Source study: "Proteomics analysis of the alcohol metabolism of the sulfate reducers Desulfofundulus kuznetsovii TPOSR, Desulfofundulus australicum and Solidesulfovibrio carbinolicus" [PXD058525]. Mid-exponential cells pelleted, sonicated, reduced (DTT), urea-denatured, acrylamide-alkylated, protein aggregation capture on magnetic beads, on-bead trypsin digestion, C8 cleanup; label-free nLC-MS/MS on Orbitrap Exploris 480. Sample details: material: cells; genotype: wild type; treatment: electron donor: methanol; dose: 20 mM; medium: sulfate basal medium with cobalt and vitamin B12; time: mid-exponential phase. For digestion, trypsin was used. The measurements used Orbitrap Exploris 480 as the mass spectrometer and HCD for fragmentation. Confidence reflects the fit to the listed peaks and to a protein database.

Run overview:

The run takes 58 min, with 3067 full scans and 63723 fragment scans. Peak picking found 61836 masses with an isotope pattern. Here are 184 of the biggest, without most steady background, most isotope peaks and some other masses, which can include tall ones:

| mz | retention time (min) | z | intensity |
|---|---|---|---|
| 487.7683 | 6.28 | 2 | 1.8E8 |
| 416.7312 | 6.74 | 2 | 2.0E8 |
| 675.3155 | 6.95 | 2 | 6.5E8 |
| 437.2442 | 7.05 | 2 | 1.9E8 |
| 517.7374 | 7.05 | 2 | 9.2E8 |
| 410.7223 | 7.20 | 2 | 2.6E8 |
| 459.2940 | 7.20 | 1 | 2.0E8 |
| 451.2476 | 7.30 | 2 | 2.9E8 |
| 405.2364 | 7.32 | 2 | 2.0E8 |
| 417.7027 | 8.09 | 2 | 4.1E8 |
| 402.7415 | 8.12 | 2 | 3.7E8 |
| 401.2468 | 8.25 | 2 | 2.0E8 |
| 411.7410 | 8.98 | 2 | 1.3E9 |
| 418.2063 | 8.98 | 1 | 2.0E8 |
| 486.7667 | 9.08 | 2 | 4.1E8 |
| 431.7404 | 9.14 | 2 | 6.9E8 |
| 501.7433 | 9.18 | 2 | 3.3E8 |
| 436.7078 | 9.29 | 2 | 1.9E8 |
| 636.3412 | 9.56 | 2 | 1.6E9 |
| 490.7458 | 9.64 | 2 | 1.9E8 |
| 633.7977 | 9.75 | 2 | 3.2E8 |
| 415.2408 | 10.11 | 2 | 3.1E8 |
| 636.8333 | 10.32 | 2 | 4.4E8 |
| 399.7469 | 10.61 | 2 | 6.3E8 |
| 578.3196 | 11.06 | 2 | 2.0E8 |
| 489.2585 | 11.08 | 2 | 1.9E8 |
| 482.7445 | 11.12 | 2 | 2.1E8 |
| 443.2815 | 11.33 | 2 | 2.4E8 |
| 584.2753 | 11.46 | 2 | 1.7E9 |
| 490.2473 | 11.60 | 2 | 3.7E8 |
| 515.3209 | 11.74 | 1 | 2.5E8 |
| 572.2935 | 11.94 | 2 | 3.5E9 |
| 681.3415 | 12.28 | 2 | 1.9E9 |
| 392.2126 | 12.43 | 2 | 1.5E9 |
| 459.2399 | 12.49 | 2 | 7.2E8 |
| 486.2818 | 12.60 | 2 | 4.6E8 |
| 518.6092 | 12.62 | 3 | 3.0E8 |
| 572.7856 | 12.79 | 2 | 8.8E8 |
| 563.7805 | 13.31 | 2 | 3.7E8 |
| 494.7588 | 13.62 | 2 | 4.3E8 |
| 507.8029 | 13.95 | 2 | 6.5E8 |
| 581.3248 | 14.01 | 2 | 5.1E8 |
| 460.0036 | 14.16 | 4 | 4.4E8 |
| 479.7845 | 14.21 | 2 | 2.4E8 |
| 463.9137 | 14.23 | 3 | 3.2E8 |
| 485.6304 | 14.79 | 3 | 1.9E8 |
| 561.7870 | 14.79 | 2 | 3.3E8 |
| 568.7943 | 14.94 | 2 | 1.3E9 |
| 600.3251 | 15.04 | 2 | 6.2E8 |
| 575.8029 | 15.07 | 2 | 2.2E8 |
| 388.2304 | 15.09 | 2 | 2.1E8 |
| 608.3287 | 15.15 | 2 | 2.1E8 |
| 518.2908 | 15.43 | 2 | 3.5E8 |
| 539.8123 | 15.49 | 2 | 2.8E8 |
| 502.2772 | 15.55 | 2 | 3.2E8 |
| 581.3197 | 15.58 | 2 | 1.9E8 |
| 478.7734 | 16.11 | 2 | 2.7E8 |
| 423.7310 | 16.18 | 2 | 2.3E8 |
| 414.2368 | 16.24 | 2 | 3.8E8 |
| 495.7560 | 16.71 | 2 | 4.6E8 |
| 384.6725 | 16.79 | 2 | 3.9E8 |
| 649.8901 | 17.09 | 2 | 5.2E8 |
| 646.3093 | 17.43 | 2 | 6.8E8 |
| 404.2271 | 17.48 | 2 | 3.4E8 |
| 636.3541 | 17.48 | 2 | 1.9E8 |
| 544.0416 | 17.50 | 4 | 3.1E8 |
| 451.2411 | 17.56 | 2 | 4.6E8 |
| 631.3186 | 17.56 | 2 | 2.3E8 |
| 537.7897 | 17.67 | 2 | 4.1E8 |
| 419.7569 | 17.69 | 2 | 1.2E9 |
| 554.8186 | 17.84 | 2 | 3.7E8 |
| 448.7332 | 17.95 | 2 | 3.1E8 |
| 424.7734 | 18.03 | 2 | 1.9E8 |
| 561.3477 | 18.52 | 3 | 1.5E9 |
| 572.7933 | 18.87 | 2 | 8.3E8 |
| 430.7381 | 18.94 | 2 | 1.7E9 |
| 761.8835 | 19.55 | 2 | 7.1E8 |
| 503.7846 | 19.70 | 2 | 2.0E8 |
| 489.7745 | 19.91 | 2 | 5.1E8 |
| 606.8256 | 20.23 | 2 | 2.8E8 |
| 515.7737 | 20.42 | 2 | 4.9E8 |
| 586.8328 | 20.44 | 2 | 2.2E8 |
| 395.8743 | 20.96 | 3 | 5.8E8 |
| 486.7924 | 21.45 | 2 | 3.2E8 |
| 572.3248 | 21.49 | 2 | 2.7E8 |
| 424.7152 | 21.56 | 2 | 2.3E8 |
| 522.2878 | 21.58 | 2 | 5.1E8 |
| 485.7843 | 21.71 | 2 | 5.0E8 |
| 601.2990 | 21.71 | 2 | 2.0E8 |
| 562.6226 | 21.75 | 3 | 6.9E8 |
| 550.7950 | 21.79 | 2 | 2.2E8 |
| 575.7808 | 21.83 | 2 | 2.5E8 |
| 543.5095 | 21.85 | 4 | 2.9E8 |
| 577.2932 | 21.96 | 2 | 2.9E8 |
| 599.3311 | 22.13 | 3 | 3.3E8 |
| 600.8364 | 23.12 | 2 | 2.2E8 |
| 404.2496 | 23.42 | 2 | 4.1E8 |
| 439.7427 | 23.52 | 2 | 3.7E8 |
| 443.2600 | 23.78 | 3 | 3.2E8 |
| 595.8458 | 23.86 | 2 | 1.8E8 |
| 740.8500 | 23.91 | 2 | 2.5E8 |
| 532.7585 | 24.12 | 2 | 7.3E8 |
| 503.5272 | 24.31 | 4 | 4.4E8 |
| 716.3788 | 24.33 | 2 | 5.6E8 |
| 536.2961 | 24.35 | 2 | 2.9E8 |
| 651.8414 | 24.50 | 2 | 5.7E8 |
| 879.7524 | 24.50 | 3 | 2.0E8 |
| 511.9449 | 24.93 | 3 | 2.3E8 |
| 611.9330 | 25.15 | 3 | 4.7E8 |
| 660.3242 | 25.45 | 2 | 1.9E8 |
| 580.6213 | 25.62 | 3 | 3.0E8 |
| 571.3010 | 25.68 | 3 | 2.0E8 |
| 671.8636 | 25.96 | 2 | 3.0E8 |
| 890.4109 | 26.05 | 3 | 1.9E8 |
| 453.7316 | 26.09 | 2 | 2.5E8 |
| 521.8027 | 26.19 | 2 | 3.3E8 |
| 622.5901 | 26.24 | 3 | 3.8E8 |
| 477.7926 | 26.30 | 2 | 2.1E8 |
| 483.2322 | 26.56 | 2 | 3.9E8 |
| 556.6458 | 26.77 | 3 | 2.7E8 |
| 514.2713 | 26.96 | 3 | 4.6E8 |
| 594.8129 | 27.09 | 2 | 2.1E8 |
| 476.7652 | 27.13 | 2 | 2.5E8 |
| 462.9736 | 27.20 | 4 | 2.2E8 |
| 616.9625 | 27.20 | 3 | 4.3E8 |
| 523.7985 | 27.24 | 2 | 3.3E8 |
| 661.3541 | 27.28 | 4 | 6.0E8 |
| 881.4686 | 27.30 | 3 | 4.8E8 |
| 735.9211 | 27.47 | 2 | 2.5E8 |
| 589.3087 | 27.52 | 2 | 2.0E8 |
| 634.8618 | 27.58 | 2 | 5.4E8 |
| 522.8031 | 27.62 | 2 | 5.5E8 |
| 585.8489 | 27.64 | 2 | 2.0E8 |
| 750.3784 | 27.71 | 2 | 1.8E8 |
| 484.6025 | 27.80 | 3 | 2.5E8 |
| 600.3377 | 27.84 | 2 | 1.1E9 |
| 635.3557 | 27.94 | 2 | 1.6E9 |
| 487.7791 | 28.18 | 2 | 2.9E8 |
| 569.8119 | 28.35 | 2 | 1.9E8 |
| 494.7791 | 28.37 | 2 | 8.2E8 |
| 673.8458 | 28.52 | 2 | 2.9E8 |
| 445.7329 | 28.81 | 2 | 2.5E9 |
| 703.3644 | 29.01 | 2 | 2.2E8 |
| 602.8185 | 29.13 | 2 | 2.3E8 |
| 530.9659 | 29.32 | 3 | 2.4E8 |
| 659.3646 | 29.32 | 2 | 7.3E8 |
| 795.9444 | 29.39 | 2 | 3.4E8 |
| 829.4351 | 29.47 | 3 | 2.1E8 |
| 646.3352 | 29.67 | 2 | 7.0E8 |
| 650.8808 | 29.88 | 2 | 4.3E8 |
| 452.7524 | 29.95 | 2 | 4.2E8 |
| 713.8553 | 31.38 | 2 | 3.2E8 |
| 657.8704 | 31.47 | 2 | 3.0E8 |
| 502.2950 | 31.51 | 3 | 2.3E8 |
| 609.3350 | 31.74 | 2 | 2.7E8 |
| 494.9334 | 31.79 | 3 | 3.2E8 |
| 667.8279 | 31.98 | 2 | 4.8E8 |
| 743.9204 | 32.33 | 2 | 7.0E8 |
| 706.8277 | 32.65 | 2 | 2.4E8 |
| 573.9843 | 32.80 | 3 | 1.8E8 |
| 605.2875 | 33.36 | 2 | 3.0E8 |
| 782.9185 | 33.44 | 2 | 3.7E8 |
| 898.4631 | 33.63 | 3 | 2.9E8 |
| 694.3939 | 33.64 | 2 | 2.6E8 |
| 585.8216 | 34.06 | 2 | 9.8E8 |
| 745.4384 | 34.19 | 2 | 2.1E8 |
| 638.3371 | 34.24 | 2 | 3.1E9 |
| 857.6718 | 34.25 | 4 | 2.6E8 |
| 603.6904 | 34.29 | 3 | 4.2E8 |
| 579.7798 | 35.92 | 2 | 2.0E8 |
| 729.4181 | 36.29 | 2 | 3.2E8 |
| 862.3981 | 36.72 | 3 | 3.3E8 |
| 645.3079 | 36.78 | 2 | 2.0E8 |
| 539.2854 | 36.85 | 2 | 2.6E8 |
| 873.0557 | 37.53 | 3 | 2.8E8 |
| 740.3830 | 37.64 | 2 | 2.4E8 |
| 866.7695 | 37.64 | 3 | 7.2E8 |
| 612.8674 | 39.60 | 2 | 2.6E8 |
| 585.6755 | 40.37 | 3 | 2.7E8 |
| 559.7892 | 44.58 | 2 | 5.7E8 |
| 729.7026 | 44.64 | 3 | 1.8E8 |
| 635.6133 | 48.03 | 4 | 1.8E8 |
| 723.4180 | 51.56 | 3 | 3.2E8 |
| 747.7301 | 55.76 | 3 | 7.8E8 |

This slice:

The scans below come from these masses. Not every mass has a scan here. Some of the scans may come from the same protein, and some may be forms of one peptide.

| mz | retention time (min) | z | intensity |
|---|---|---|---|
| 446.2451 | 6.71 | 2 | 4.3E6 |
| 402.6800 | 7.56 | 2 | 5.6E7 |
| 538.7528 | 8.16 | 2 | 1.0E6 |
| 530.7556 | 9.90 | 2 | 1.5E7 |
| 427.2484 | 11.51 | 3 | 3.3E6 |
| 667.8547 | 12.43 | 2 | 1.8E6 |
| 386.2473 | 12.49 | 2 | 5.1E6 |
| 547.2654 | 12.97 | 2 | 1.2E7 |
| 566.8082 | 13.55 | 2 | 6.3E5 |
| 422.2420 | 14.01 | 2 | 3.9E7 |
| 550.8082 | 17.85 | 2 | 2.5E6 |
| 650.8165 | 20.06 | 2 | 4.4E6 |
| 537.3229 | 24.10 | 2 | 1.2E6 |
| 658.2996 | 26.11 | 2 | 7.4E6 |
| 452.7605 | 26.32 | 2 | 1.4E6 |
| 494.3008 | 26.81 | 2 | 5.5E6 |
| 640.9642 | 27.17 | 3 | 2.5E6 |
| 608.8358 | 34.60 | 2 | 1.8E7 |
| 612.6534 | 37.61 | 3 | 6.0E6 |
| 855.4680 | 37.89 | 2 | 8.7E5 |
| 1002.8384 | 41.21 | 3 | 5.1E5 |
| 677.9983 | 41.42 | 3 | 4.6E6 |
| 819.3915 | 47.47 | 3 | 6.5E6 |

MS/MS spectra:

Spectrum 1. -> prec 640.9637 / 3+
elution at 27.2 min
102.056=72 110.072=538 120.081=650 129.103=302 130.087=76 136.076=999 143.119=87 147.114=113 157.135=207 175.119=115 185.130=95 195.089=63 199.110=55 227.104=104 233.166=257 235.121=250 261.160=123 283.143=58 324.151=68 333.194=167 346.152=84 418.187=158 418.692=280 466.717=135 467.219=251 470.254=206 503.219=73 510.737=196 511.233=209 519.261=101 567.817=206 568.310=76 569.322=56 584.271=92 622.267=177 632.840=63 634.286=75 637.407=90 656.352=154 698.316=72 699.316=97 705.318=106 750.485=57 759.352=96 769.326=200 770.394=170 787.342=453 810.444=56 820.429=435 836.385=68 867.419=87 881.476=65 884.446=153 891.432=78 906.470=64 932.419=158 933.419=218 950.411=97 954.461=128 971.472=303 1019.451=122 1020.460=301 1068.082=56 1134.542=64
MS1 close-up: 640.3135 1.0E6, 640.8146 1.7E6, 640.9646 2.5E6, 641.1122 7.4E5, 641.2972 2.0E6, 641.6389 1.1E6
Ions assigned:
m/z 147.114: y1 +K
m/z 333.194: y2 +W
m/z 470.254: y3 +H
m/z 569.322: y4 +V
m/z 656.352: y5 +S
m/z 770.394: y6 +N
m/z 884.446: y7 +N
m/z 971.472: y8 +S
m/z 1134.542: y9 +Y
m/z 235.121: b2 +HP
m/z 511.233: b4 +EF
m/z 787.342: b6 +EF
m/z 950.411: b7 +Y
m/z 129.103: y1-H2O
m/z 130.087: y1-NH3
m/z 867.419: y7-NH3
m/z 346.152: b3-H2O
m/z 622.267: b5-H2O
m/z 769.326: b6-H2O
m/z 759.352: a6
m/z 199.110: internal PE-CO
m/z 227.104: internal PE
m/z 503.219: internal PEFE
m/z 102.056: immonium E
m/z 110.072: immonium H
m/z 120.081: immonium F
m/z 136.076: immonium Y
Proposed sequence: HPEFEFYSNNSVHWK, 0.99
Source protein: nitrite reductase (cytochrome; ammonia-forming) (C3Y92_17155, A0A4P6HQ15, Solidesulfovibrio carbinolicus)

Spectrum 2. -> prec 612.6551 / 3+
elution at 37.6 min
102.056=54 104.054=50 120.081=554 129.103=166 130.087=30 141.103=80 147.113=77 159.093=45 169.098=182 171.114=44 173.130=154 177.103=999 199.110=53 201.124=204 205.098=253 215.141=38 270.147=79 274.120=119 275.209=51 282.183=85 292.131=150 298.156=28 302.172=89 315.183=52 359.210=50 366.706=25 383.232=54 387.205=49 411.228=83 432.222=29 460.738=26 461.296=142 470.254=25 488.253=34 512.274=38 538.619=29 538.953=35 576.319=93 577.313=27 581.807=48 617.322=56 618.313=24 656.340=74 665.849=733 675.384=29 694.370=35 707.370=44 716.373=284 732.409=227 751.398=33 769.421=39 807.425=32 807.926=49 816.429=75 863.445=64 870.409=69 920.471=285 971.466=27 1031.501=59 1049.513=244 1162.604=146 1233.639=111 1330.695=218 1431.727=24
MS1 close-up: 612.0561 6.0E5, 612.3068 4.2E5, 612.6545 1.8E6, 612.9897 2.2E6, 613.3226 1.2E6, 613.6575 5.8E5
Ions assigned:
m/z 147.113: y1 +K
m/z 275.209: y2 +K
m/z 461.296: y3 +W
m/z 576.319: y4 +D
m/z 675.384: y5 +V
m/z 732.409: y6 +G
m/z 366.706: y6++
m/z 863.445: y7 +M
m/z 432.222: y7++
m/z 920.471: y8 +G
m/z 460.738: y8++
m/z 1049.513: y9 +E
m/z 1162.604: y10 +L
m/z 581.807: y10++
m/z 1233.639: y11 +A
m/z 617.322: y11++
m/z 1330.695: y12 +P
m/z 665.849: y12++
m/z 1431.727: y13 +T
m/z 716.373: y13++
m/z 816.429: y15++ +SL
m/z 205.098: b2 +GF
m/z 292.131: b3 +S
m/z 129.103: y1-H2O
m/z 130.087: y1-NH3
m/z 1031.501: y9-H2O
m/z 707.370: y13-H2O++
m/z 807.425: y15-H2O++
m/z 807.926: y15-NH3++
m/z 274.120: b3-H2O
m/z 387.205: b4-H2O
m/z 488.253: b5-H2O
m/z 656.340: b7-H2O
m/z 769.421: b8-H2O
m/z 177.103: a2
m/z 141.103: internal PA-CO
m/z 169.098: internal PA
m/z 171.114: internal TP-CO
m/z 173.130: internal SL-CO
m/z 199.110: internal TP
m/z 201.124: internal SL
m/z 215.141: internal LT
m/z 270.147: internal TPA
m/z 282.183: internal PAL
m/z 302.172: internal SLT
m/z 315.183: internal WK
m/z 383.232: internal LTPA
m/z 411.228: internal PALE
m/z 102.056: immonium E
m/z 104.054: immonium M
m/z 120.081: immonium F
m/z 159.093: immonium W
Proposed sequence: GFSLTPALEGMGVDWKK, 0.99
Source protein: nitrite reductase (cytochrome; ammonia-forming) (C3Y92_17155, A0A4P6HQ15, Solidesulfovibrio carbinolicus)

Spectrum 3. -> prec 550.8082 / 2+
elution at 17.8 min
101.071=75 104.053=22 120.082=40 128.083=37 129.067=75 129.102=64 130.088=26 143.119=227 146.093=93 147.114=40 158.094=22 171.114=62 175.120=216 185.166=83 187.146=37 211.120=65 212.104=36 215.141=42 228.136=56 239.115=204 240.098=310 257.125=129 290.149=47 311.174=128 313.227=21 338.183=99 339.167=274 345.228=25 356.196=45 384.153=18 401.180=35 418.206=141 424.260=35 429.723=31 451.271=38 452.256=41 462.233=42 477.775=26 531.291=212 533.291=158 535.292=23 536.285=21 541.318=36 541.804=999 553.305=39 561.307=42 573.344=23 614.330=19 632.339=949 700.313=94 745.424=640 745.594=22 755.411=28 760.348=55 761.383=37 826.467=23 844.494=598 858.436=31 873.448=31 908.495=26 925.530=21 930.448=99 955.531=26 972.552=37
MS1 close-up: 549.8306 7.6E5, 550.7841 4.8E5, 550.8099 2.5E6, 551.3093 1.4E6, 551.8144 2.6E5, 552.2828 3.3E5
Ions assigned:
m/z 175.120: y1 +R
m/z 290.149: y2 +D
m/z 418.206: y3 +Q
m/z 531.291: y4 +I
m/z 632.339: y5 +T
m/z 745.424: y6 +I
m/z 844.494: y7 +V
m/z 972.552: y8 +Q
m/z 257.125: b2 +QQ
m/z 356.196: b3 +V
m/z 158.094: y1-NH3
m/z 401.180: y3-NH3
m/z 614.330: y5-H2O
m/z 955.531: y8-NH3
m/z 477.775: y8-H2O++
m/z 239.115: b2-H2O
m/z 240.098: b2-NH3
m/z 338.183: b3-H2O
m/z 339.167: b3-NH3
m/z 451.271: b4-H2O
m/z 452.256: b4-NH3
m/z 553.305: b5-NH3
m/z 908.495: b8-H2O
m/z 101.071: a1
m/z 541.804: parent-H2O++
m/z 187.146: internal IT-CO
m/z 215.141: internal IT
m/z 228.136: internal QV
Proposed sequence: QQVITIQDR, 0.99
Source protein: nitrite reductase (cytochrome; ammonia-forming) (C3Y92_17155, A0A4P6HQ15, Solidesulfovibrio carbinolicus)

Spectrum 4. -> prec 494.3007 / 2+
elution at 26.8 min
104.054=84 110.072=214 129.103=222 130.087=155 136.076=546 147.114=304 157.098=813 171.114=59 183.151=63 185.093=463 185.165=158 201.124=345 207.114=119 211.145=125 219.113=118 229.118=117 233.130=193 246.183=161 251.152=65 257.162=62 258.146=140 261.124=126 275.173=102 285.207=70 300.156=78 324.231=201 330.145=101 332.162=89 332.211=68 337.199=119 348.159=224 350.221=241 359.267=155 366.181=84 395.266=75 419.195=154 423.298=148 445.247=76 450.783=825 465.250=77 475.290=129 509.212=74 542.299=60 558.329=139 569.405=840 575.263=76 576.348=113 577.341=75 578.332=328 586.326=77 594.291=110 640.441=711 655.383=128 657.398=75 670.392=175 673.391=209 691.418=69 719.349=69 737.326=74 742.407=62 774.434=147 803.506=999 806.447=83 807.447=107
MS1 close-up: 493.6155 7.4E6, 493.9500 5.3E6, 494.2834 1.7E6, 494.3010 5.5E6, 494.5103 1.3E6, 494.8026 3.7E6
Ions assigned:
m/z 147.114: y1 +K
m/z 246.183: y2 +V
m/z 359.267: y3 +L
m/z 569.405: y5 +PL
m/z 285.207: y5++
m/z 640.441: y6 +A
m/z 803.506: y7 +Y
m/z 450.783: y8++ +P
m/z 185.093: b2 +SP
m/z 348.159: b3 +Y
m/z 419.195: b4 +A
m/z 129.103: y1-H2O
m/z 130.087: y1-NH3
m/z 330.145: b3-H2O
m/z 157.098: a2
m/z 183.151: internal PL-CO
m/z 211.145: internal PL
m/z 233.130: internal PY-CO
m/z 261.124: internal PY
m/z 324.231: internal PLL
m/z 332.162: internal PYA
m/z 395.266: internal APLL
m/z 423.298: internal PLLV
m/z 445.247: internal YAPL
m/z 542.299: internal PYAPL
m/z 655.383: internal PYAPLL
m/z 136.076: immonium Y
Proposed sequence: SPYAPLLVK, 0.99
Source protein: nitrite reductase (cytochrome; ammonia-forming) (C3Y92_17155, A0A4P6HQ15, Solidesulfovibrio carbinolicus)
Further peaks fit a co-eluting peptide: IVHIDIDPTSIQK/3 at m/z 493.62, with y2 275.173, b3 350.221, y4 475.290, b5 578.332, y6 673.391, b6 691.418, b7 806.447

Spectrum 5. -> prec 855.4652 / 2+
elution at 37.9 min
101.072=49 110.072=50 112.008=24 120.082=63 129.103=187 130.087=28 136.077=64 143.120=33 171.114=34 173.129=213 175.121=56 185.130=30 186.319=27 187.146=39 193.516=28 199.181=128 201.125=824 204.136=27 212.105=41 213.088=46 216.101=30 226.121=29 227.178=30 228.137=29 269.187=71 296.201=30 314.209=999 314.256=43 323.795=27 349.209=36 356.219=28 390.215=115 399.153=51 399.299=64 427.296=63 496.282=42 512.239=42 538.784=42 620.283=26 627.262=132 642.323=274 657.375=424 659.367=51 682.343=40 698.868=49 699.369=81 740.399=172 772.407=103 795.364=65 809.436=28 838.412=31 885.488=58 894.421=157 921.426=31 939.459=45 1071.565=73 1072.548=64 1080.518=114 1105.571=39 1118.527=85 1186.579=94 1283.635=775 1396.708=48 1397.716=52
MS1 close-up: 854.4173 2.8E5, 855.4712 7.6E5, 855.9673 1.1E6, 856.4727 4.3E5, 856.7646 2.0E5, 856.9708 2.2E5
Ions assigned:
m/z 204.136: y2 +GK
m/z 390.215: y3 +W
m/z 657.375: y6 +PAV
m/z 772.407: y7 +D
m/z 885.488: y8 +I
m/z 1071.565: y10 +GE
m/z 1186.579: y11 +D
m/z 1283.635: y12 +P
m/z 642.323: y12++
m/z 1396.708: y13 +I
m/z 698.868: y13++
m/z 201.125: b2 +TV
m/z 314.209: b3 +I
m/z 427.296: b4 +I
m/z 129.103: y1-H2O
m/z 130.087: y1-NH3
m/z 296.201: b3-H2O
m/z 173.129: a2
m/z 399.299: a4
m/z 143.120: internal AV-CO
m/z 171.114: internal AV
m/z 199.181: internal II-CO
m/z 213.088: internal PD
m/z 227.178: internal II
m/z 399.153: internal PDGE
m/z 512.239: internal PDGEI
m/z 627.262: internal PDGEID
m/z 699.369: y13++ 13C
m/z 1397.716: y13 13C
Proposed sequence: TVIIPDGEIDPAVWGK, 0.99
Source protein: nitrite reductase (cytochrome; ammonia-forming) (C3Y92_17155, A0A4P6HQ15, Solidesulfovibrio carbinolicus)

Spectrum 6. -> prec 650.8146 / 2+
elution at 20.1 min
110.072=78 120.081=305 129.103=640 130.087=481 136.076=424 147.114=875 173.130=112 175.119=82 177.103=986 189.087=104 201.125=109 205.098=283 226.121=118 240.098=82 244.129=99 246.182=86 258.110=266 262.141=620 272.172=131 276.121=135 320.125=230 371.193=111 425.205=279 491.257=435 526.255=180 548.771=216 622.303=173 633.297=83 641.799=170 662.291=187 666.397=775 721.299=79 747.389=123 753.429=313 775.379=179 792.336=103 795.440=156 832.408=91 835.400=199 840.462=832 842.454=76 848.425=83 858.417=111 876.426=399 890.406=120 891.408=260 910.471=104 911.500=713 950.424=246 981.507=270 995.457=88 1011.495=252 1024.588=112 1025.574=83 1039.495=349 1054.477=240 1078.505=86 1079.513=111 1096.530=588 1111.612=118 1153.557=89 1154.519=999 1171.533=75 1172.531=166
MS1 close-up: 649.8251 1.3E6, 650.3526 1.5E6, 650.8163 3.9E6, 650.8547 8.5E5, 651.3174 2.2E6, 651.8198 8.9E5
Ions assigned:
m/z 147.114: y1 +K
m/z 262.141: y2 +D
m/z 425.205: y3 +Y
m/z 526.255: y4 +T
m/z 795.440: y6 +RI
m/z 910.471: y7 +D
m/z 981.507: y8 +A
m/z 491.257: y8++
m/z 1096.530: y9 +D
m/z 548.771: y9++
m/z 622.303: y10++ +F
m/z 205.098: b2 +GF
m/z 320.125: b3 +D
m/z 662.291: b6 +ADR
m/z 775.379: b7 +I
m/z 876.426: b8 +T
m/z 1039.495: b9 +Y
m/z 1154.519: b10 +D
m/z 129.103: y1-H2O
m/z 130.087: y1-NH3
m/z 244.129: y2-H2O
m/z 1079.513: y9-NH3
m/z 858.417: b8-H2O
m/z 177.103: a2
m/z 848.425: a8
m/z 1011.495: a9
m/z 120.081: immonium F
m/z 136.076: immonium Y
Proposed sequence: GFDADRITYDK, 0.99
Source protein: nitrite reductase (cytochrome; ammonia-forming) (C3Y92_17155, A0A4P6HQ15, Solidesulfovibrio carbinolicus)

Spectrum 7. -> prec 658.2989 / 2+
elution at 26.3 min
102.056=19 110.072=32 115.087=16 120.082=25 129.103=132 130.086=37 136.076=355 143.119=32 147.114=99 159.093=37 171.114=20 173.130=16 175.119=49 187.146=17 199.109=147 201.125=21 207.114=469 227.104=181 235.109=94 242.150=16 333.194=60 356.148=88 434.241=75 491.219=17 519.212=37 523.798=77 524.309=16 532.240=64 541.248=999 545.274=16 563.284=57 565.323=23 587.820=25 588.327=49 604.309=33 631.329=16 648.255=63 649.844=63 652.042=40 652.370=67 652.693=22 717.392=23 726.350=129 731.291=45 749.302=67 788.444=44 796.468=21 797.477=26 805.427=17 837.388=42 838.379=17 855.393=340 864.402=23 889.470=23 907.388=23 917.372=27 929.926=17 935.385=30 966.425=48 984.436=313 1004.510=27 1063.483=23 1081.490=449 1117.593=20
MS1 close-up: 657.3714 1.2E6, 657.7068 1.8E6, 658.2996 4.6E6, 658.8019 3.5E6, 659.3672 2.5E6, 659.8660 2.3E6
Ions assigned:
m/z 147.114: y1 +K
m/z 333.194: y2 +W
m/z 434.241: y3 +T
m/z 563.284: y4 +E
m/z 726.350: y5 +Y
m/z 855.393: y6 +E
m/z 984.436: y7 +E
m/z 1081.490: y8 +P
m/z 541.248: y8++
m/z 235.109: b2 +AY
m/z 129.103: y1-H2O
m/z 130.086: y1-NH3
m/z 545.274: y4-H2O
m/z 837.388: y6-H2O
m/z 966.425: y7-H2O
m/z 1063.483: y8-H2O
m/z 532.240: y8-H2O++
m/z 207.114: a2
m/z 199.109: internal PE-CO
m/z 227.104: internal PE
m/z 356.148: internal PEE
m/z 519.212: internal YPEE
m/z 648.255: internal PEEYE
m/z 749.302: internal PEEYET
m/z 102.056: immonium E
m/z 136.076: immonium Y
m/z 159.093: immonium W
Proposed sequence: AYPEEYETWK, 0.99
Source protein: nitrite reductase (cytochrome; ammonia-forming) (C3Y92_17155, A0A4P6HQ15, Solidesulfovibrio carbinolicus)

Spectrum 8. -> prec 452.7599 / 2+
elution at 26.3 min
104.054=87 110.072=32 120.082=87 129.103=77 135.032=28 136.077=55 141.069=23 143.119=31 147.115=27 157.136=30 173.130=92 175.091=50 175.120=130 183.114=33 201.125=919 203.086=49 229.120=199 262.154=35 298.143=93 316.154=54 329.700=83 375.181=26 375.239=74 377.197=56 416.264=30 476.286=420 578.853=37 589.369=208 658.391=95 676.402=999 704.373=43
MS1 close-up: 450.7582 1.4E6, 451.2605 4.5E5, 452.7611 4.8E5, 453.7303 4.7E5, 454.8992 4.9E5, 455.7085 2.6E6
Ions assigned:
m/z 175.120: y1 +R
m/z 262.154: y2 +S
m/z 375.239: y3 +I
m/z 476.286: y4 +T
m/z 589.369: y5 +L
m/z 676.402: y6 +S
m/z 229.120: b2 +DL
m/z 316.154: b3 +S
m/z 658.391: y6-H2O
m/z 329.700: y6-H2O++
m/z 298.143: b3-H2O
m/z 201.125: a2
Proposed sequence: DLSLTISR, 0.99
Source protein: nitrite reductase (cytochrome; ammonia-forming) (C3Y92_17155, A0A4P6HQ15, Solidesulfovibrio carbinolicus)

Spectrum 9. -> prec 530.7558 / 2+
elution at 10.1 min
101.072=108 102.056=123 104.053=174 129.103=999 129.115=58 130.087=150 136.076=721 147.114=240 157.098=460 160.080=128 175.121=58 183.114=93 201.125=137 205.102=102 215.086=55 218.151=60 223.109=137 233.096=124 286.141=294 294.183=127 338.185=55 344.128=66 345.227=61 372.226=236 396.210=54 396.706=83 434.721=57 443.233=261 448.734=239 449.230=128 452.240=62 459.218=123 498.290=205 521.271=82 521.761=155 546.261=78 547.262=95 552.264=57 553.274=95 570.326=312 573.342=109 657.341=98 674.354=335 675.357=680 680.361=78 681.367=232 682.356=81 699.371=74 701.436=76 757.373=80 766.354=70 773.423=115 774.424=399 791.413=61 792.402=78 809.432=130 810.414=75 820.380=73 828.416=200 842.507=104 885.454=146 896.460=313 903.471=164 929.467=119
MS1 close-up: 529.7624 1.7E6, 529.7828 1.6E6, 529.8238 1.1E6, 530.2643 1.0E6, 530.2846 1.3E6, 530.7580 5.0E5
Ions assigned:
m/z 147.114: y1 +K
m/z 372.226: y4 +PAG
m/z 570.326: y6 +PT
m/z 699.371: y7 +E
m/z 828.416: y8 +E
m/z 929.467: y9 +T
m/z 233.096: b2 +MT
m/z 129.103: y1-H2O
m/z 130.087: y1-NH3
m/z 681.367: y7-H2O
m/z 215.086: b2-H2O
m/z 344.128: b3-H2O
m/z 205.102: a2
m/z 102.056: immonium E
m/z 104.053: immonium M
Proposed sequence: MTEEPTPAGK, 0.99
Source protein: nitrite reductase (cytochrome; ammonia-forming) (C3Y92_17155, A0A4P6HQ15, Solidesulfovibrio carbinolicus)

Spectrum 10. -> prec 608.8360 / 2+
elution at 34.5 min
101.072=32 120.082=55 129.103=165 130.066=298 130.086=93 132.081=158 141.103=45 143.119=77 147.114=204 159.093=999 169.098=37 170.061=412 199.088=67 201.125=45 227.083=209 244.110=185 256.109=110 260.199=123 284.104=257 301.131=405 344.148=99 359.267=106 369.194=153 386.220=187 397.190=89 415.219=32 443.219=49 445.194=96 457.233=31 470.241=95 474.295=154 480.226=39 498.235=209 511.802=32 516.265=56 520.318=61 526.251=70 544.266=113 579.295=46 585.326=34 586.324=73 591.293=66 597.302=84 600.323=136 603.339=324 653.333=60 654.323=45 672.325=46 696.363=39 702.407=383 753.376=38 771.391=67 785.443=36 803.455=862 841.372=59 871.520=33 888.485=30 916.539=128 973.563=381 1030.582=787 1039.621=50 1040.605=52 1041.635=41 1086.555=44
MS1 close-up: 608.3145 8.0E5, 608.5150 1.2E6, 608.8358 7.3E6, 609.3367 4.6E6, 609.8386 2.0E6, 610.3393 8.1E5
Ions assigned:
m/z 147.114: y1 +K
m/z 260.199: y2 +I
m/z 359.267: y3 +V
m/z 474.295: y4 +D
m/z 603.339: y5 +E
m/z 702.407: y6 +V
m/z 803.455: y7 +T
m/z 916.539: y8 +I
m/z 973.563: y9 +G
m/z 1030.582: y10 +G
m/z 244.110: b2 +WG
m/z 301.131: b3 +G
m/z 129.103: y1-H2O
m/z 130.086: y1-NH3
m/z 585.326: y5-H2O
m/z 785.443: y7-H2O
m/z 600.323: parent-NH3++
m/z 201.125: internal TV
m/z 344.148: internal VED
m/z 443.219: internal VEDV
m/z 445.194: internal TVED
m/z 457.233: internal EDVI
m/z 159.093: immonium W
Proposed sequence: WGGITVEDVIK, 0.99
Source protein: nitrite reductase (cytochrome; ammonia-forming) (C3Y92_17155, A0A4P6HQ15, Solidesulfovibrio carbinolicus)

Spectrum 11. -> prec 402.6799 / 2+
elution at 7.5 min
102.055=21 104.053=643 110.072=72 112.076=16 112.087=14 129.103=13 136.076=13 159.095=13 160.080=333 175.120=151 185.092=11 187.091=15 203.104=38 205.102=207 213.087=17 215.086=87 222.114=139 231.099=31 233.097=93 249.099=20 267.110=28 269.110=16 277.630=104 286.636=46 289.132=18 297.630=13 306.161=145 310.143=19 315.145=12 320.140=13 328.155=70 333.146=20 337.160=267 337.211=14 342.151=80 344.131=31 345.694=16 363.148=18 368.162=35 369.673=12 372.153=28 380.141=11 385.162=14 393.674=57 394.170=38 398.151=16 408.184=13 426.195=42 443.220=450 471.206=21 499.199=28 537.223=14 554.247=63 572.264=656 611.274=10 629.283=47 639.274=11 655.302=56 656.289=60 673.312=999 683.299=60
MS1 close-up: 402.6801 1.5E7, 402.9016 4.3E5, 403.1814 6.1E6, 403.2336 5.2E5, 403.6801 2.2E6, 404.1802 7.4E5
Compared with scan 9, the neutral mass is about 256.15 Da lighter. The peaks in common include that scan's b2. Moved by the same mass: scan 9's y7 to 443.220 (y4 here), y8 to 572.264 (y5 here), y9 to 673.312 (y6 here).
Ions assigned:
m/z 443.220: y4
m/z 572.264: y5 +E
m/z 673.312: y6 +T
m/z 233.097: b2 +MT
m/z 554.247: y5-H2O
m/z 655.302: y6-H2O
m/z 215.086: b2-H2O
m/z 344.131: b3-H2O
m/z 205.102: a2
m/z 393.674: parent-H2O++
m/z 394.170: parent-NH3++
m/z 203.104: internal TE-CO
m/z 213.087: internal TE-H2O
m/z 231.099: internal TE
m/z 102.055: immonium E
m/z 104.053: immonium M
Proposed sequence: MTEEPTP, 0.55
Source protein: nitrite reductase (cytochrome; ammonia-forming) (C3Y92_17155, A0A4P6HQ15, Solidesulfovibrio carbinolicus), if the peptide is right

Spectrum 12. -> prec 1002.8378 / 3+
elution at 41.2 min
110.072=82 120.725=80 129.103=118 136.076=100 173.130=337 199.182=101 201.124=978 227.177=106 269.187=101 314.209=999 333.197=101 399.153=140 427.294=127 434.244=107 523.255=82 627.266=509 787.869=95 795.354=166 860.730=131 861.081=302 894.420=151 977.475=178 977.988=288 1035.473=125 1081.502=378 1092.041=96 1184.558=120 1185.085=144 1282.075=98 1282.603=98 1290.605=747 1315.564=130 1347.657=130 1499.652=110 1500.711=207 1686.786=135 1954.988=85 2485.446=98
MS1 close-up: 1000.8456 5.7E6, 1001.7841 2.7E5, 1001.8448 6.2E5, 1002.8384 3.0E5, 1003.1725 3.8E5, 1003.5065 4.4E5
Against scan 5, the neutral mass is about 1296.58 Da heavier. Recurring here: scan 5's b2, b3 and b4. Shifted by that mass, divided by the ion's charge: that scan's y2 to 1500.711 (y12 here), y3 to 1686.786 (y13 here), y12++ to 1290.605 (y22++ here).
Ions assigned:
m/z 333.197: y2 +WK
m/z 434.244: y3 +T
m/z 1081.502: y8
m/z 1500.711: y12
m/z 1686.786: y13 +W
m/z 977.475: y16++ +PAV
m/z 1184.558: y20++
m/z 1290.605: y22++ +PD
m/z 201.124: b2 +TV
m/z 314.209: b3 +I
m/z 427.294: b4 +I
m/z 129.103: y1-H2O
m/z 173.130: a2
m/z 199.182: internal II-CO
m/z 227.177: internal II
m/z 399.153: internal PDGE
m/z 627.266: internal PDGEID
m/z 136.076: immonium Y
Proposed sequence: TVIIPDGEIDPAVWGKAYPEEYETWK, 0.90
Source protein: nitrite reductase (cytochrome; ammonia-forming) (C3Y92_17155, A0A4P6HQ15, Solidesulfovibrio carbinolicus)

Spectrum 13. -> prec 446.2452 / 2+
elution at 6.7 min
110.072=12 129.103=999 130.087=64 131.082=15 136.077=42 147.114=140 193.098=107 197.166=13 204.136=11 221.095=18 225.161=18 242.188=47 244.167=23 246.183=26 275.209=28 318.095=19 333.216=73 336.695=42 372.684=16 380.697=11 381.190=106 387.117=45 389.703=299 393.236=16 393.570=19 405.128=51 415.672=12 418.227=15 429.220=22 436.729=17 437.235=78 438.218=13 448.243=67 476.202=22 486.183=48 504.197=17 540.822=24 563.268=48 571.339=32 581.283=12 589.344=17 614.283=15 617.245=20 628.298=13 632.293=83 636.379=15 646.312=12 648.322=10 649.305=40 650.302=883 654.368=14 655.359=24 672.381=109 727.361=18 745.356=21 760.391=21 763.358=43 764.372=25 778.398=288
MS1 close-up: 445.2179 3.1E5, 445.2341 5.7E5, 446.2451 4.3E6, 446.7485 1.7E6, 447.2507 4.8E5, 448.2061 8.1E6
Ions assigned:
m/z 147.114: y1 +K
m/z 246.183: y2 +V
m/z 333.216: y3 +S
m/z 448.243: y4 +D
m/z 563.268: y5 +D
m/z 650.302: y6 +S
m/z 778.398: y7 +K
m/z 389.703: y7++
m/z 242.188: b2 +IK
m/z 646.312: b6
m/z 129.103: y1-H2O
m/z 130.087: y1-NH3
m/z 632.293: y6-H2O
m/z 760.391: y7-H2O
m/z 380.697: y7-H2O++
m/z 381.190: y7-NH3++
m/z 225.161: b2-NH3
m/z 628.298: b6-H2O
m/z 727.361: b7-H2O
m/z 437.235: parent-H2O++
m/z 318.095: internal SDD
m/z 405.128: internal SDDS
Proposed sequence: IKSDDSVK, 0.99
Source protein: nitrite reductase (cytochrome; ammonia-forming) (C3Y92_17155, A0A4P6HQ15, Solidesulfovibrio carbinolicus)

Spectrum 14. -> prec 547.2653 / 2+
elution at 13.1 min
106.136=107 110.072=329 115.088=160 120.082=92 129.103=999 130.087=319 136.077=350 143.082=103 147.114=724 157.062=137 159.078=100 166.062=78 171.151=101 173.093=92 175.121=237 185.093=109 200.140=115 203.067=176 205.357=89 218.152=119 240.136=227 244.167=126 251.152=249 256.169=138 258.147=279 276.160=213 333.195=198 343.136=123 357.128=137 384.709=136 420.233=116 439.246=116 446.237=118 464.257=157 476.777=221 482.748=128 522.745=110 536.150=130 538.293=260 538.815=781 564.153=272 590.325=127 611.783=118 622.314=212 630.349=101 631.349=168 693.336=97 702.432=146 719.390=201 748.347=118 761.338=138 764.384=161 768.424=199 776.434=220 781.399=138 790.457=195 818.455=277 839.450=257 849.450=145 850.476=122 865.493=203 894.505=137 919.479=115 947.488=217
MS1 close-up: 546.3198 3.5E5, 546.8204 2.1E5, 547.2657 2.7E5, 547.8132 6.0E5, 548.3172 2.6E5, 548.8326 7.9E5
Ions assigned:
m/z 147.114: y1 +K
m/z 333.195: y2 +W
m/z 776.434: y6
m/z 446.237: y7++ +D
m/z 203.067: b2 +SD
m/z 761.338: b7
m/z 129.103: y1-H2O
m/z 130.087: y1-NH3
Proposed sequence: SDDSVKEWK, 0.98
Source protein: nitrite reductase (cytochrome; ammonia-forming) (C3Y92_17155, A0A4P6HQ15, Solidesulfovibrio carbinolicus)

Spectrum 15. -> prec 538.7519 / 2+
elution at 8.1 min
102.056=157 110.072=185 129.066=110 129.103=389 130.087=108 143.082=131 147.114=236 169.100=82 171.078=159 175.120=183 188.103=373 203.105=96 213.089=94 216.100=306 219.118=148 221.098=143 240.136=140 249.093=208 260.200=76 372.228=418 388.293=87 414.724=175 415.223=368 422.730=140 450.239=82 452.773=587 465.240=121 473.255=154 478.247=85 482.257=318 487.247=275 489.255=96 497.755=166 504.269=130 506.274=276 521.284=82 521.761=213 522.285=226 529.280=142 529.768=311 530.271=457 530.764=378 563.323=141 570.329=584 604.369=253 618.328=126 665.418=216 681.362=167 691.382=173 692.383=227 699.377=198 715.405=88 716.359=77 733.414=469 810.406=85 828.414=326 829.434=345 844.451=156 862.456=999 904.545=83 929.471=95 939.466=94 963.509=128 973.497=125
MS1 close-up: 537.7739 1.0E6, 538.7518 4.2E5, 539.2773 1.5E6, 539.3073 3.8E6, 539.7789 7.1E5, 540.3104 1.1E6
Compared with scan 9, this peptide measures about 15.99 Da heavier. Shared peaks include that scan's y1, y4, y6, y7, y8 and y9. Moved by the same mass: scan 9's b2 to 249.093.
Ions assigned:
m/z 147.114: y1 +K
m/z 372.228: y4 +PAG
m/z 570.329: y6 +PT
m/z 699.377: y7 +E
m/z 828.414: y8 +E
m/z 929.471: y9 +T
m/z 465.240: y9++
m/z 249.093: b2 +M[Oxidation]T
m/z 129.103: y1-H2O
m/z 130.087: y1-NH3
m/z 681.362: y7-H2O
m/z 810.406: y8-H2O
m/z 221.098: a2
m/z 102.056: immonium E
Proposed sequence: M[Oxidation]TEEPTPAGK, 0.99
Source protein: nitrite reductase (cytochrome; ammonia-forming) (C3Y92_17155, A0A4P6HQ15, Solidesulfovibrio carbinolicus)

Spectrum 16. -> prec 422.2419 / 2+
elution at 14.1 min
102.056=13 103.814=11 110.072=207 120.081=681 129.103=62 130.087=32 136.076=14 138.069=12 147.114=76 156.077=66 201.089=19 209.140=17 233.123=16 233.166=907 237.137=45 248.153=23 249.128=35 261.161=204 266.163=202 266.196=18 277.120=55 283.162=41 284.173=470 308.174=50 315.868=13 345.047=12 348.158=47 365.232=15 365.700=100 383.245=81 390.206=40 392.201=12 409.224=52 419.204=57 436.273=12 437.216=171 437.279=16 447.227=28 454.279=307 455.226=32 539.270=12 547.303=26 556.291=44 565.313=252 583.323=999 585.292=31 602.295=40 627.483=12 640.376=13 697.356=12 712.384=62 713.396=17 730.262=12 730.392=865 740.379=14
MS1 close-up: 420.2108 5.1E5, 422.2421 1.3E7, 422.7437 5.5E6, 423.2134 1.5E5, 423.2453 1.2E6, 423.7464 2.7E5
Ions assigned:
m/z 147.114: y1 +K
m/z 284.173: y2 +H
m/z 383.245: y3 +V
m/z 454.279: y4 +A
m/z 583.323: y5 +E
m/z 730.392: y6 +F
m/z 365.700: y6++
m/z 261.161: b2 +LF
m/z 390.206: b3 +E
m/z 129.103: y1-H2O
m/z 130.087: y1-NH3
m/z 266.163: y2-H2O
m/z 365.232: y3-H2O
m/z 565.313: y5-H2O
m/z 283.162: y5-H2O++
m/z 712.384: y6-H2O
m/z 233.166: a2
m/z 201.089: internal EA
m/z 209.140: internal VH-CO
m/z 237.137: internal VH
m/z 277.120: internal FE
m/z 308.174: internal AVH
m/z 348.158: internal FEA
m/z 437.216: internal EAVH
m/z 447.227: internal FEAV
m/z 102.056: immonium E
m/z 110.072: immonium H
m/z 120.081: immonium F
Proposed sequence: LFEAVHK, 0.99
Source protein: nitrite reductase (cytochrome; ammonia-forming) (C3Y92_17155, A0A4P6HQ15, Solidesulfovibrio carbinolicus)

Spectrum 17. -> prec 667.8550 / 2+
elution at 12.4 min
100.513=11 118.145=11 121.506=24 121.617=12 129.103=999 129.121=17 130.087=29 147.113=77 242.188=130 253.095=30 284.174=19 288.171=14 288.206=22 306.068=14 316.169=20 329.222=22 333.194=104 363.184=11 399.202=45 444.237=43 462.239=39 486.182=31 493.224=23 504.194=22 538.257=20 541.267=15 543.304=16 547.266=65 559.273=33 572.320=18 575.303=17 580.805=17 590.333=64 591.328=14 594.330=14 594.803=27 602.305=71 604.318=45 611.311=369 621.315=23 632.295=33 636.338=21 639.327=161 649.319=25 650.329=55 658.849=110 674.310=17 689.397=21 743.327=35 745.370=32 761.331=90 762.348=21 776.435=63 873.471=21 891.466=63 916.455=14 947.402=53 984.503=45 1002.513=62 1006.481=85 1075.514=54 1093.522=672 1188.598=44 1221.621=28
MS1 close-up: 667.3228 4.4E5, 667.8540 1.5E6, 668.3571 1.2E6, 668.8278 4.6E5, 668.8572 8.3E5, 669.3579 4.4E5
Compared with scan 14, the neutral mass is about 241.18 Da heavier. Recurring here: that scan's y1, y2 and y6. Moved by the same mass: scan 14's b7 to 1002.513 (b9 here).
Ions assigned:
m/z 147.113: y1 +K
m/z 333.194: y2 +W
m/z 462.239: y3 +E
m/z 590.333: y4 +K
m/z 689.397: y5 +V
m/z 776.435: y6 +S
m/z 891.466: y7 +D
m/z 1006.481: y8 +D
m/z 1093.522: y9 +S
m/z 547.266: y9++
m/z 1221.621: y10 +K
m/z 611.311: y10++
m/z 242.188: b2 +IK
m/z 329.222: b3 +S
m/z 559.273: b5 +DD
m/z 745.370: b7 +SV
m/z 873.471: b8 +K
m/z 1002.513: b9 +E
m/z 1188.598: b10 +W
m/z 594.803: b10++
m/z 129.103: y1-H2O
m/z 130.087: y1-NH3
m/z 316.169: y2-NH3
m/z 572.320: y4-H2O
m/z 1075.514: y9-H2O
m/z 538.257: y9-H2O++
m/z 602.305: y10-H2O++
m/z 541.267: b5-H2O
m/z 984.503: b9-H2O
m/z 658.849: parent-H2O++
Proposed sequence: IKSDDSVKEWK, 0.99
Source protein: nitrite reductase (cytochrome; ammonia-forming) (C3Y92_17155, A0A4P6HQ15, Solidesulfovibrio carbinolicus)

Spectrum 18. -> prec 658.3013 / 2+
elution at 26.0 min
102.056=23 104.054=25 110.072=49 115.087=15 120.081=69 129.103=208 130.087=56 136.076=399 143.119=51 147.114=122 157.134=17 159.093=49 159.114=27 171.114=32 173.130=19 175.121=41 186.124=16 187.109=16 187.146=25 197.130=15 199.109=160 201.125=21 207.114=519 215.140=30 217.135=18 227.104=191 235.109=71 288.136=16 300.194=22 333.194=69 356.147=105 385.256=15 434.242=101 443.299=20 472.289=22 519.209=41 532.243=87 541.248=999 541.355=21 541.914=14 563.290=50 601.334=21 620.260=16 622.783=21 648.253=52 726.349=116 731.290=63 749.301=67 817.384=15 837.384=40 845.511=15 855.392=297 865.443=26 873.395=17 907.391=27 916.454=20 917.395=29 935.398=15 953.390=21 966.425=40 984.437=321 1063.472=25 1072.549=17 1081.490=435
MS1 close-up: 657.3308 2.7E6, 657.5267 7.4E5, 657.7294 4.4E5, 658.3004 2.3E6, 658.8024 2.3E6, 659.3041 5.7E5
The same precursor as scan 7 and at about the same time. Shared peaks include scan 7's y2, y3, y4, y5, y6, y7, y8 and y8++.
Ions assigned:
m/z 147.114: y1 +K
m/z 333.194: y2 +W
m/z 434.242: y3 +T
m/z 563.290: y4 +E
m/z 726.349: y5 +Y
m/z 855.392: y6 +E
m/z 984.437: y7 +E
m/z 1081.490: y8 +P
m/z 541.248: y8++
m/z 622.783: y9++ +Y
m/z 235.109: b2 +AY
m/z 129.103: y1-H2O
m/z 130.087: y1-NH3
m/z 837.384: y6-H2O
m/z 966.425: y7-H2O
m/z 1063.472: y8-H2O
m/z 532.243: y8-H2O++
m/z 207.114: a2
m/z 199.109: internal PE-CO
m/z 227.104: internal PE
m/z 288.136: internal TW
m/z 356.147: internal PEE
m/z 519.209: internal YPEE
m/z 648.253: internal PEEYE
m/z 749.301: internal PEEYET
m/z 102.056: immonium E
m/z 136.076: immonium Y
m/z 159.093: immonium W
Proposed sequence: AYPEEYETWK, 0.99
Source protein: nitrite reductase (cytochrome; ammonia-forming) (C3Y92_17155, A0A4P6HQ15, Solidesulfovibrio carbinolicus)

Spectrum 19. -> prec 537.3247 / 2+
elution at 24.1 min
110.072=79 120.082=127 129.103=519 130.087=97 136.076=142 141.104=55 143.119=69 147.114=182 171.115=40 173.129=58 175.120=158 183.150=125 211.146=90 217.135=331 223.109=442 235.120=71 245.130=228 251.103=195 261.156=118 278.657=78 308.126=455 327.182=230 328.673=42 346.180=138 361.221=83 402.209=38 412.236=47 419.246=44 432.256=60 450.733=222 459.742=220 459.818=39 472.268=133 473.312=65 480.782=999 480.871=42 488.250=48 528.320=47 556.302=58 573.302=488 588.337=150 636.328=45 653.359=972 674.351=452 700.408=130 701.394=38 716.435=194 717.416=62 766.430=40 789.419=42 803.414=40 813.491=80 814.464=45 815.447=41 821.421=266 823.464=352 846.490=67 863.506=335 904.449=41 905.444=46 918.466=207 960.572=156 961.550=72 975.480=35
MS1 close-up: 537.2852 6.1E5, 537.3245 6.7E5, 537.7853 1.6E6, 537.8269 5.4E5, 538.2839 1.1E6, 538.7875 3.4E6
Ions assigned:
m/z 147.114: y1 +K
m/z 261.156: y2 +N
m/z 473.312: y4 +VL
m/z 588.337: y5 +D
m/z 716.435: y6 +K
m/z 863.506: y7 +F
m/z 432.256: y7++
m/z 480.782: y8++ +P
m/z 211.146: b2 +LP
m/z 700.408: b6
m/z 813.491: b7 +L
m/z 129.103: y1-H2O
m/z 130.087: y1-NH3
m/z 472.268: y8-NH3++
m/z 183.150: a2
m/z 528.320: parent-H2O++
m/z 488.250: internal PFKD
m/z 120.082: immonium F
Proposed sequence: LPFKDVLNK, 0.99
Source protein: nitrite reductase (cytochrome; ammonia-forming) (C3Y92_17155, A0A4P6HQ15, Solidesulfovibrio carbinolicus)
Further peaks fit a co-eluting peptide: SYGLPHMLR/2 at m/z 537.29, with y1 175.120, b2 251.103, b3 308.126, y3 419.246, y4 556.302, y5 653.359, y7 823.464

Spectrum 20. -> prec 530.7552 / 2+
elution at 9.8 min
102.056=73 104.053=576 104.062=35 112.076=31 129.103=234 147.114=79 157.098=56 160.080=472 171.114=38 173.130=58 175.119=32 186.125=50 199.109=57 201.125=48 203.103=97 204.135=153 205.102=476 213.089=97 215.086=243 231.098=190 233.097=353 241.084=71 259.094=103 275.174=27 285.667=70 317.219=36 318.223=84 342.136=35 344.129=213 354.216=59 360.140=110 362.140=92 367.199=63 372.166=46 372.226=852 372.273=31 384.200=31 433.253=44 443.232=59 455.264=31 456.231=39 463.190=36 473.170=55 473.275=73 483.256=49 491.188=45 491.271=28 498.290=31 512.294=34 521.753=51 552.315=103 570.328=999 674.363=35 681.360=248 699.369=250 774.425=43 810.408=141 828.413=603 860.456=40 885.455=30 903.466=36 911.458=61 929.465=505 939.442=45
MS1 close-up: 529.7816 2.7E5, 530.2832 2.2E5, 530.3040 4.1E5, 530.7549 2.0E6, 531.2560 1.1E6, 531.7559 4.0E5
The same precursor as scan 9 and at about the same time. Shared peaks include that scan's b2, y1, y4, y6, y7, y8 and y9.
Ions assigned:
m/z 147.114: y1 +K
m/z 204.135: y2 +G
m/z 275.174: y3 +A
m/z 372.226: y4 +P
m/z 473.275: y5 +T
m/z 570.328: y6 +P
m/z 285.667: y6++
m/z 699.369: y7 +E
m/z 828.413: y8 +E
m/z 929.465: y9 +T
m/z 233.097: b2 +MT
m/z 362.140: b3 +E
m/z 491.188: b4 +E
m/z 129.103: y1-H2O
m/z 186.125: y2-H2O
m/z 354.216: y4-H2O
m/z 455.264: y5-H2O
m/z 552.315: y6-H2O
m/z 681.360: y7-H2O
m/z 810.408: y8-H2O
m/z 911.458: y9-H2O
m/z 456.231: y9-H2O++
m/z 215.086: b2-H2O
m/z 344.129: b3-H2O
m/z 473.170: b4-H2O
m/z 205.102: a2
m/z 463.190: a4
m/z 521.753: parent-H2O++
m/z 171.114: internal PT-CO
m/z 199.109: internal PT
m/z 203.103: internal TE-CO
m/z 213.089: internal TE-H2O
m/z 231.098: internal TE
m/z 241.084: internal EE-H2O
m/z 259.094: internal EE
m/z 360.140: internal TEE
m/z 367.199: internal PTPA
m/z 102.056: immonium E
m/z 104.053: immonium M
Proposed sequence: MTEEPTPAGK, 0.99
Source protein: nitrite reductase (cytochrome; ammonia-forming) (C3Y92_17155, A0A4P6HQ15, Solidesulfovibrio carbinolicus)

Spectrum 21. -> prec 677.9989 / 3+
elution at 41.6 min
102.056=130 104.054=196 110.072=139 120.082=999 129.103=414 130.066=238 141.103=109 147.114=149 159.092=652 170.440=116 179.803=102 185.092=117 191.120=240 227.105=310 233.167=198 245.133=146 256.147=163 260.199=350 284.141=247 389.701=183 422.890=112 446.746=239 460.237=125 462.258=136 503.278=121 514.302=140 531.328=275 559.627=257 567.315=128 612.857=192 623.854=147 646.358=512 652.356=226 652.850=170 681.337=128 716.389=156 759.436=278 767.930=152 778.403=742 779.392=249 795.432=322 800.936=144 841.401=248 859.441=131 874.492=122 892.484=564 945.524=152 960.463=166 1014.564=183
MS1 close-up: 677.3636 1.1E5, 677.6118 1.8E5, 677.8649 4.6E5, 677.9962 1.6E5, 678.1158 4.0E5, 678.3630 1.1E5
Ions assigned:
m/z 147.114: y1 +K
m/z 681.337: y5
m/z 778.403: y6 +P
m/z 389.701: y6++
m/z 960.463: b9
m/z 129.103: y1-H2O
m/z 227.105: b2-NH3
m/z 104.054: immonium M
m/z 120.082: immonium F
m/z 159.092: immonium W
Proposed sequence: DKDMQSVGVFFPWQYGK, 0.55
Source protein: nitrite reductase (cytochrome; ammonia-forming) (C3Y92_17155, A0A4P6HQ15, Solidesulfovibrio carbinolicus), if the peptide is right

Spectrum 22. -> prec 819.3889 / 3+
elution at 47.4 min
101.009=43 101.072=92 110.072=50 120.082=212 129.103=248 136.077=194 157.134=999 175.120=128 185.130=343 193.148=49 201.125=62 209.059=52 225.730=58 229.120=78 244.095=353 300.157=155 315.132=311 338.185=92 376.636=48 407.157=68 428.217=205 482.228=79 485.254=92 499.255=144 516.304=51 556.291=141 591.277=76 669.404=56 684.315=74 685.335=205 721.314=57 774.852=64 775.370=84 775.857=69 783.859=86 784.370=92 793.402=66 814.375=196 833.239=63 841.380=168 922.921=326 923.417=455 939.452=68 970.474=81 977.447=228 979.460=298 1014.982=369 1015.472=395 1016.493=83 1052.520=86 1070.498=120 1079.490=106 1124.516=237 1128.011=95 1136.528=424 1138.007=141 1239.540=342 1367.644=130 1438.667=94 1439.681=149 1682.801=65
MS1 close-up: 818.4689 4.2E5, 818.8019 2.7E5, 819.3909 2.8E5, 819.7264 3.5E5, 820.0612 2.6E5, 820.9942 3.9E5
Ions assigned:
m/z 175.120: y1 +R
m/z 338.185: y2 +Y
m/z 485.254: y3 +F
m/z 556.291: y4 +A
m/z 685.335: y5 +E
m/z 814.375: y6 +E
m/z 977.447: y7 +Y
m/z 1124.516: y8 +F
m/z 1239.540: y9 +D
m/z 1367.644: y10 +K
m/z 684.315: y10++
m/z 1438.667: y11 +A
m/z 783.859: y12++ +Q
m/z 841.380: y13++ +D
m/z 922.921: y14++ +Y
m/z 979.460: y15++ +L
m/z 1014.982: y16++ +A
m/z 1136.528: y18++ +DQ
m/z 185.130: b2 +AI
m/z 300.157: b3 +D
m/z 428.217: b4 +Q
m/z 499.255: b5 +A
m/z 775.370: y12-NH3++
m/z 1070.498: y17-NH3++
m/z 1128.011: y18-NH3++
m/z 482.228: b5-NH3
m/z 157.134: a2
m/z 201.125: internal ID-CO
m/z 229.120: internal ID
m/z 244.095: internal DQ
m/z 315.132: internal DQA
m/z 407.157: internal YDQ
m/z 101.072: immonium Q
m/z 120.082: immonium F
m/z 136.077: immonium Y
m/z 923.417: y14++ 13C
m/z 1439.681: y11 13C
Proposed sequence: AIDQALYDQAKDFYEEAFYR, 0.99
Source protein: nitrite reductase (cytochrome; ammonia-forming) (C3Y92_17155, A0A4P6HQ15, Solidesulfovibrio carbinolicus)

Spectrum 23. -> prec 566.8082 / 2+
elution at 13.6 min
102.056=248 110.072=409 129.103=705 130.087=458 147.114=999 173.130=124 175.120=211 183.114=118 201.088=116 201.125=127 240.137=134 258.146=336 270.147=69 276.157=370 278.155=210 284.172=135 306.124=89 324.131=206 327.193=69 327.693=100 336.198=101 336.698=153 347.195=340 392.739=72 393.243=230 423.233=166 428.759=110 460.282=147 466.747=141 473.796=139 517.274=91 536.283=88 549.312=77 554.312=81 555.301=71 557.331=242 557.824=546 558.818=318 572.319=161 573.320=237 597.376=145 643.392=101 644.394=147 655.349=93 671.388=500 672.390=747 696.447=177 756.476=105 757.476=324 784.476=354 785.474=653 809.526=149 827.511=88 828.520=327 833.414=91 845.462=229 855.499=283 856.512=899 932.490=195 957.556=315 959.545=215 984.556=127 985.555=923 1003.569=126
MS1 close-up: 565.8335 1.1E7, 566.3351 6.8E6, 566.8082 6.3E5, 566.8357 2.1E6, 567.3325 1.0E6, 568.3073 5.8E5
Ions assigned:
m/z 147.114: y1 +K
m/z 278.155: y2 +M
m/z 845.462: y7
m/z 423.233: y7++
m/z 932.490: y8 +S
m/z 466.747: y8++
m/z 517.274: y9++ +T
m/z 201.125: b2 +VT
m/z 129.103: y1-H2O
m/z 130.087: y1-NH3
m/z 183.114: b2-H2O
m/z 270.147: b3-H2O
m/z 173.130: a2
Proposed sequence: VTSPLKNDMK, 0.99
Source protein: nitrite reductase (cytochrome; ammonia-forming) (C3Y92_17155, A0A4P6HQ15, Solidesulfovibrio carbinolicus)
Further peaks fit a co-eluting peptide: RGVGTTVLAEK/2 at m/z 565.83, with y2 276.157, y3 347.195, y4 460.282, b6 572.319, b7 671.388, b8 784.476, b10 984.556

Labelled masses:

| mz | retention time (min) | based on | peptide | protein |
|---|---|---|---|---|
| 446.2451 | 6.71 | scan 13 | IKSDDSVK | nitrite reductase (cytochrome; ammonia-forming) (A0A4P6HQ15) |
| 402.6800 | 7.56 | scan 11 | MTEEPTP (uncertain) | nitrite reductase (cytochrome; ammonia-forming) (A0A4P6HQ15), if the peptide is right |
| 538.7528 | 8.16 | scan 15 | M[Oxidation]TEEPTPAGK | nitrite reductase (cytochrome; ammonia-forming) (A0A4P6HQ15) |
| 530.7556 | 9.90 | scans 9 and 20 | MTEEPTPAGK | nitrite reductase (cytochrome; ammonia-forming) (A0A4P6HQ15) |
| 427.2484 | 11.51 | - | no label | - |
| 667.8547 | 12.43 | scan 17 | IKSDDSVKEWK | nitrite reductase (cytochrome; ammonia-forming) (A0A4P6HQ15) |
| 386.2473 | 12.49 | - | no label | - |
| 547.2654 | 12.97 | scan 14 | SDDSVKEWK | nitrite reductase (cytochrome; ammonia-forming) (A0A4P6HQ15) |
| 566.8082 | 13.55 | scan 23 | VTSPLKNDMK | nitrite reductase (cytochrome; ammonia-forming) (A0A4P6HQ15) |
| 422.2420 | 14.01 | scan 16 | LFEAVHK | nitrite reductase (cytochrome; ammonia-forming) (A0A4P6HQ15) |
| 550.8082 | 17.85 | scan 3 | QQVITIQDR | nitrite reductase (cytochrome; ammonia-forming) (A0A4P6HQ15) |
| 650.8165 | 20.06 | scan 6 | GFDADRITYDK | nitrite reductase (cytochrome; ammonia-forming) (A0A4P6HQ15) |
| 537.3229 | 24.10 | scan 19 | LPFKDVLNK | nitrite reductase (cytochrome; ammonia-forming) (A0A4P6HQ15) |
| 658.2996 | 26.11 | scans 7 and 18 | AYPEEYETWK | nitrite reductase (cytochrome; ammonia-forming) (A0A4P6HQ15) |
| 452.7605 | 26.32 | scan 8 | DLSLTISR | nitrite reductase (cytochrome; ammonia-forming) (A0A4P6HQ15) |
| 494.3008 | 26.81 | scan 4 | SPYAPLLVK | nitrite reductase (cytochrome; ammonia-forming) (A0A4P6HQ15) |
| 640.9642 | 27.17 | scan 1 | HPEFEFYSNNSVHWK | nitrite reductase (cytochrome; ammonia-forming) (A0A4P6HQ15) |
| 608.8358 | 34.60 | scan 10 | WGGITVEDVIK | nitrite reductase (cytochrome; ammonia-forming) (A0A4P6HQ15) |
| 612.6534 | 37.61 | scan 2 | GFSLTPALEGMGVDWKK | nitrite reductase (cytochrome; ammonia-forming) (A0A4P6HQ15) |
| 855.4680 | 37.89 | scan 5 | TVIIPDGEIDPAVWGK | nitrite reductase (cytochrome; ammonia-forming) (A0A4P6HQ15) |
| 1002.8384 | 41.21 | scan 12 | TVIIPDGEIDPAVWGKAYPEEYETWK | nitrite reductase (cytochrome; ammonia-forming) (A0A4P6HQ15) |
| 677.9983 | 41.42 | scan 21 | DKDMQSVGVFFPWQYGK (uncertain) | nitrite reductase (cytochrome; ammonia-forming) (A0A4P6HQ15), if the peptide is right |
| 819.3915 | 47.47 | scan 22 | AIDQALYDQAKDFYEEAFYR | nitrite reductase (cytochrome; ammonia-forming) (A0A4P6HQ15) |

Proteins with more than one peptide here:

- Scans 1, 2, 3, 4, 5, 6, 7, 8, 9, 10, 12, 13, 14, 15, 16, 17, 18, 19, 20, 22 and 23: 18 peptides of nitrite reductase (cytochrome; ammonia-forming) (C3Y92_17155, A0A4P6HQ15, Solidesulfovibrio carbinolicus). These scans cover residues 35-70, 76-86, 138-146, 155-163, 183-207, 247-257, 259-269, 282-296, 321-330, 345-353, 371-377 and 384-403 of its 488 residues. Scans 11 and 21 may belong here too.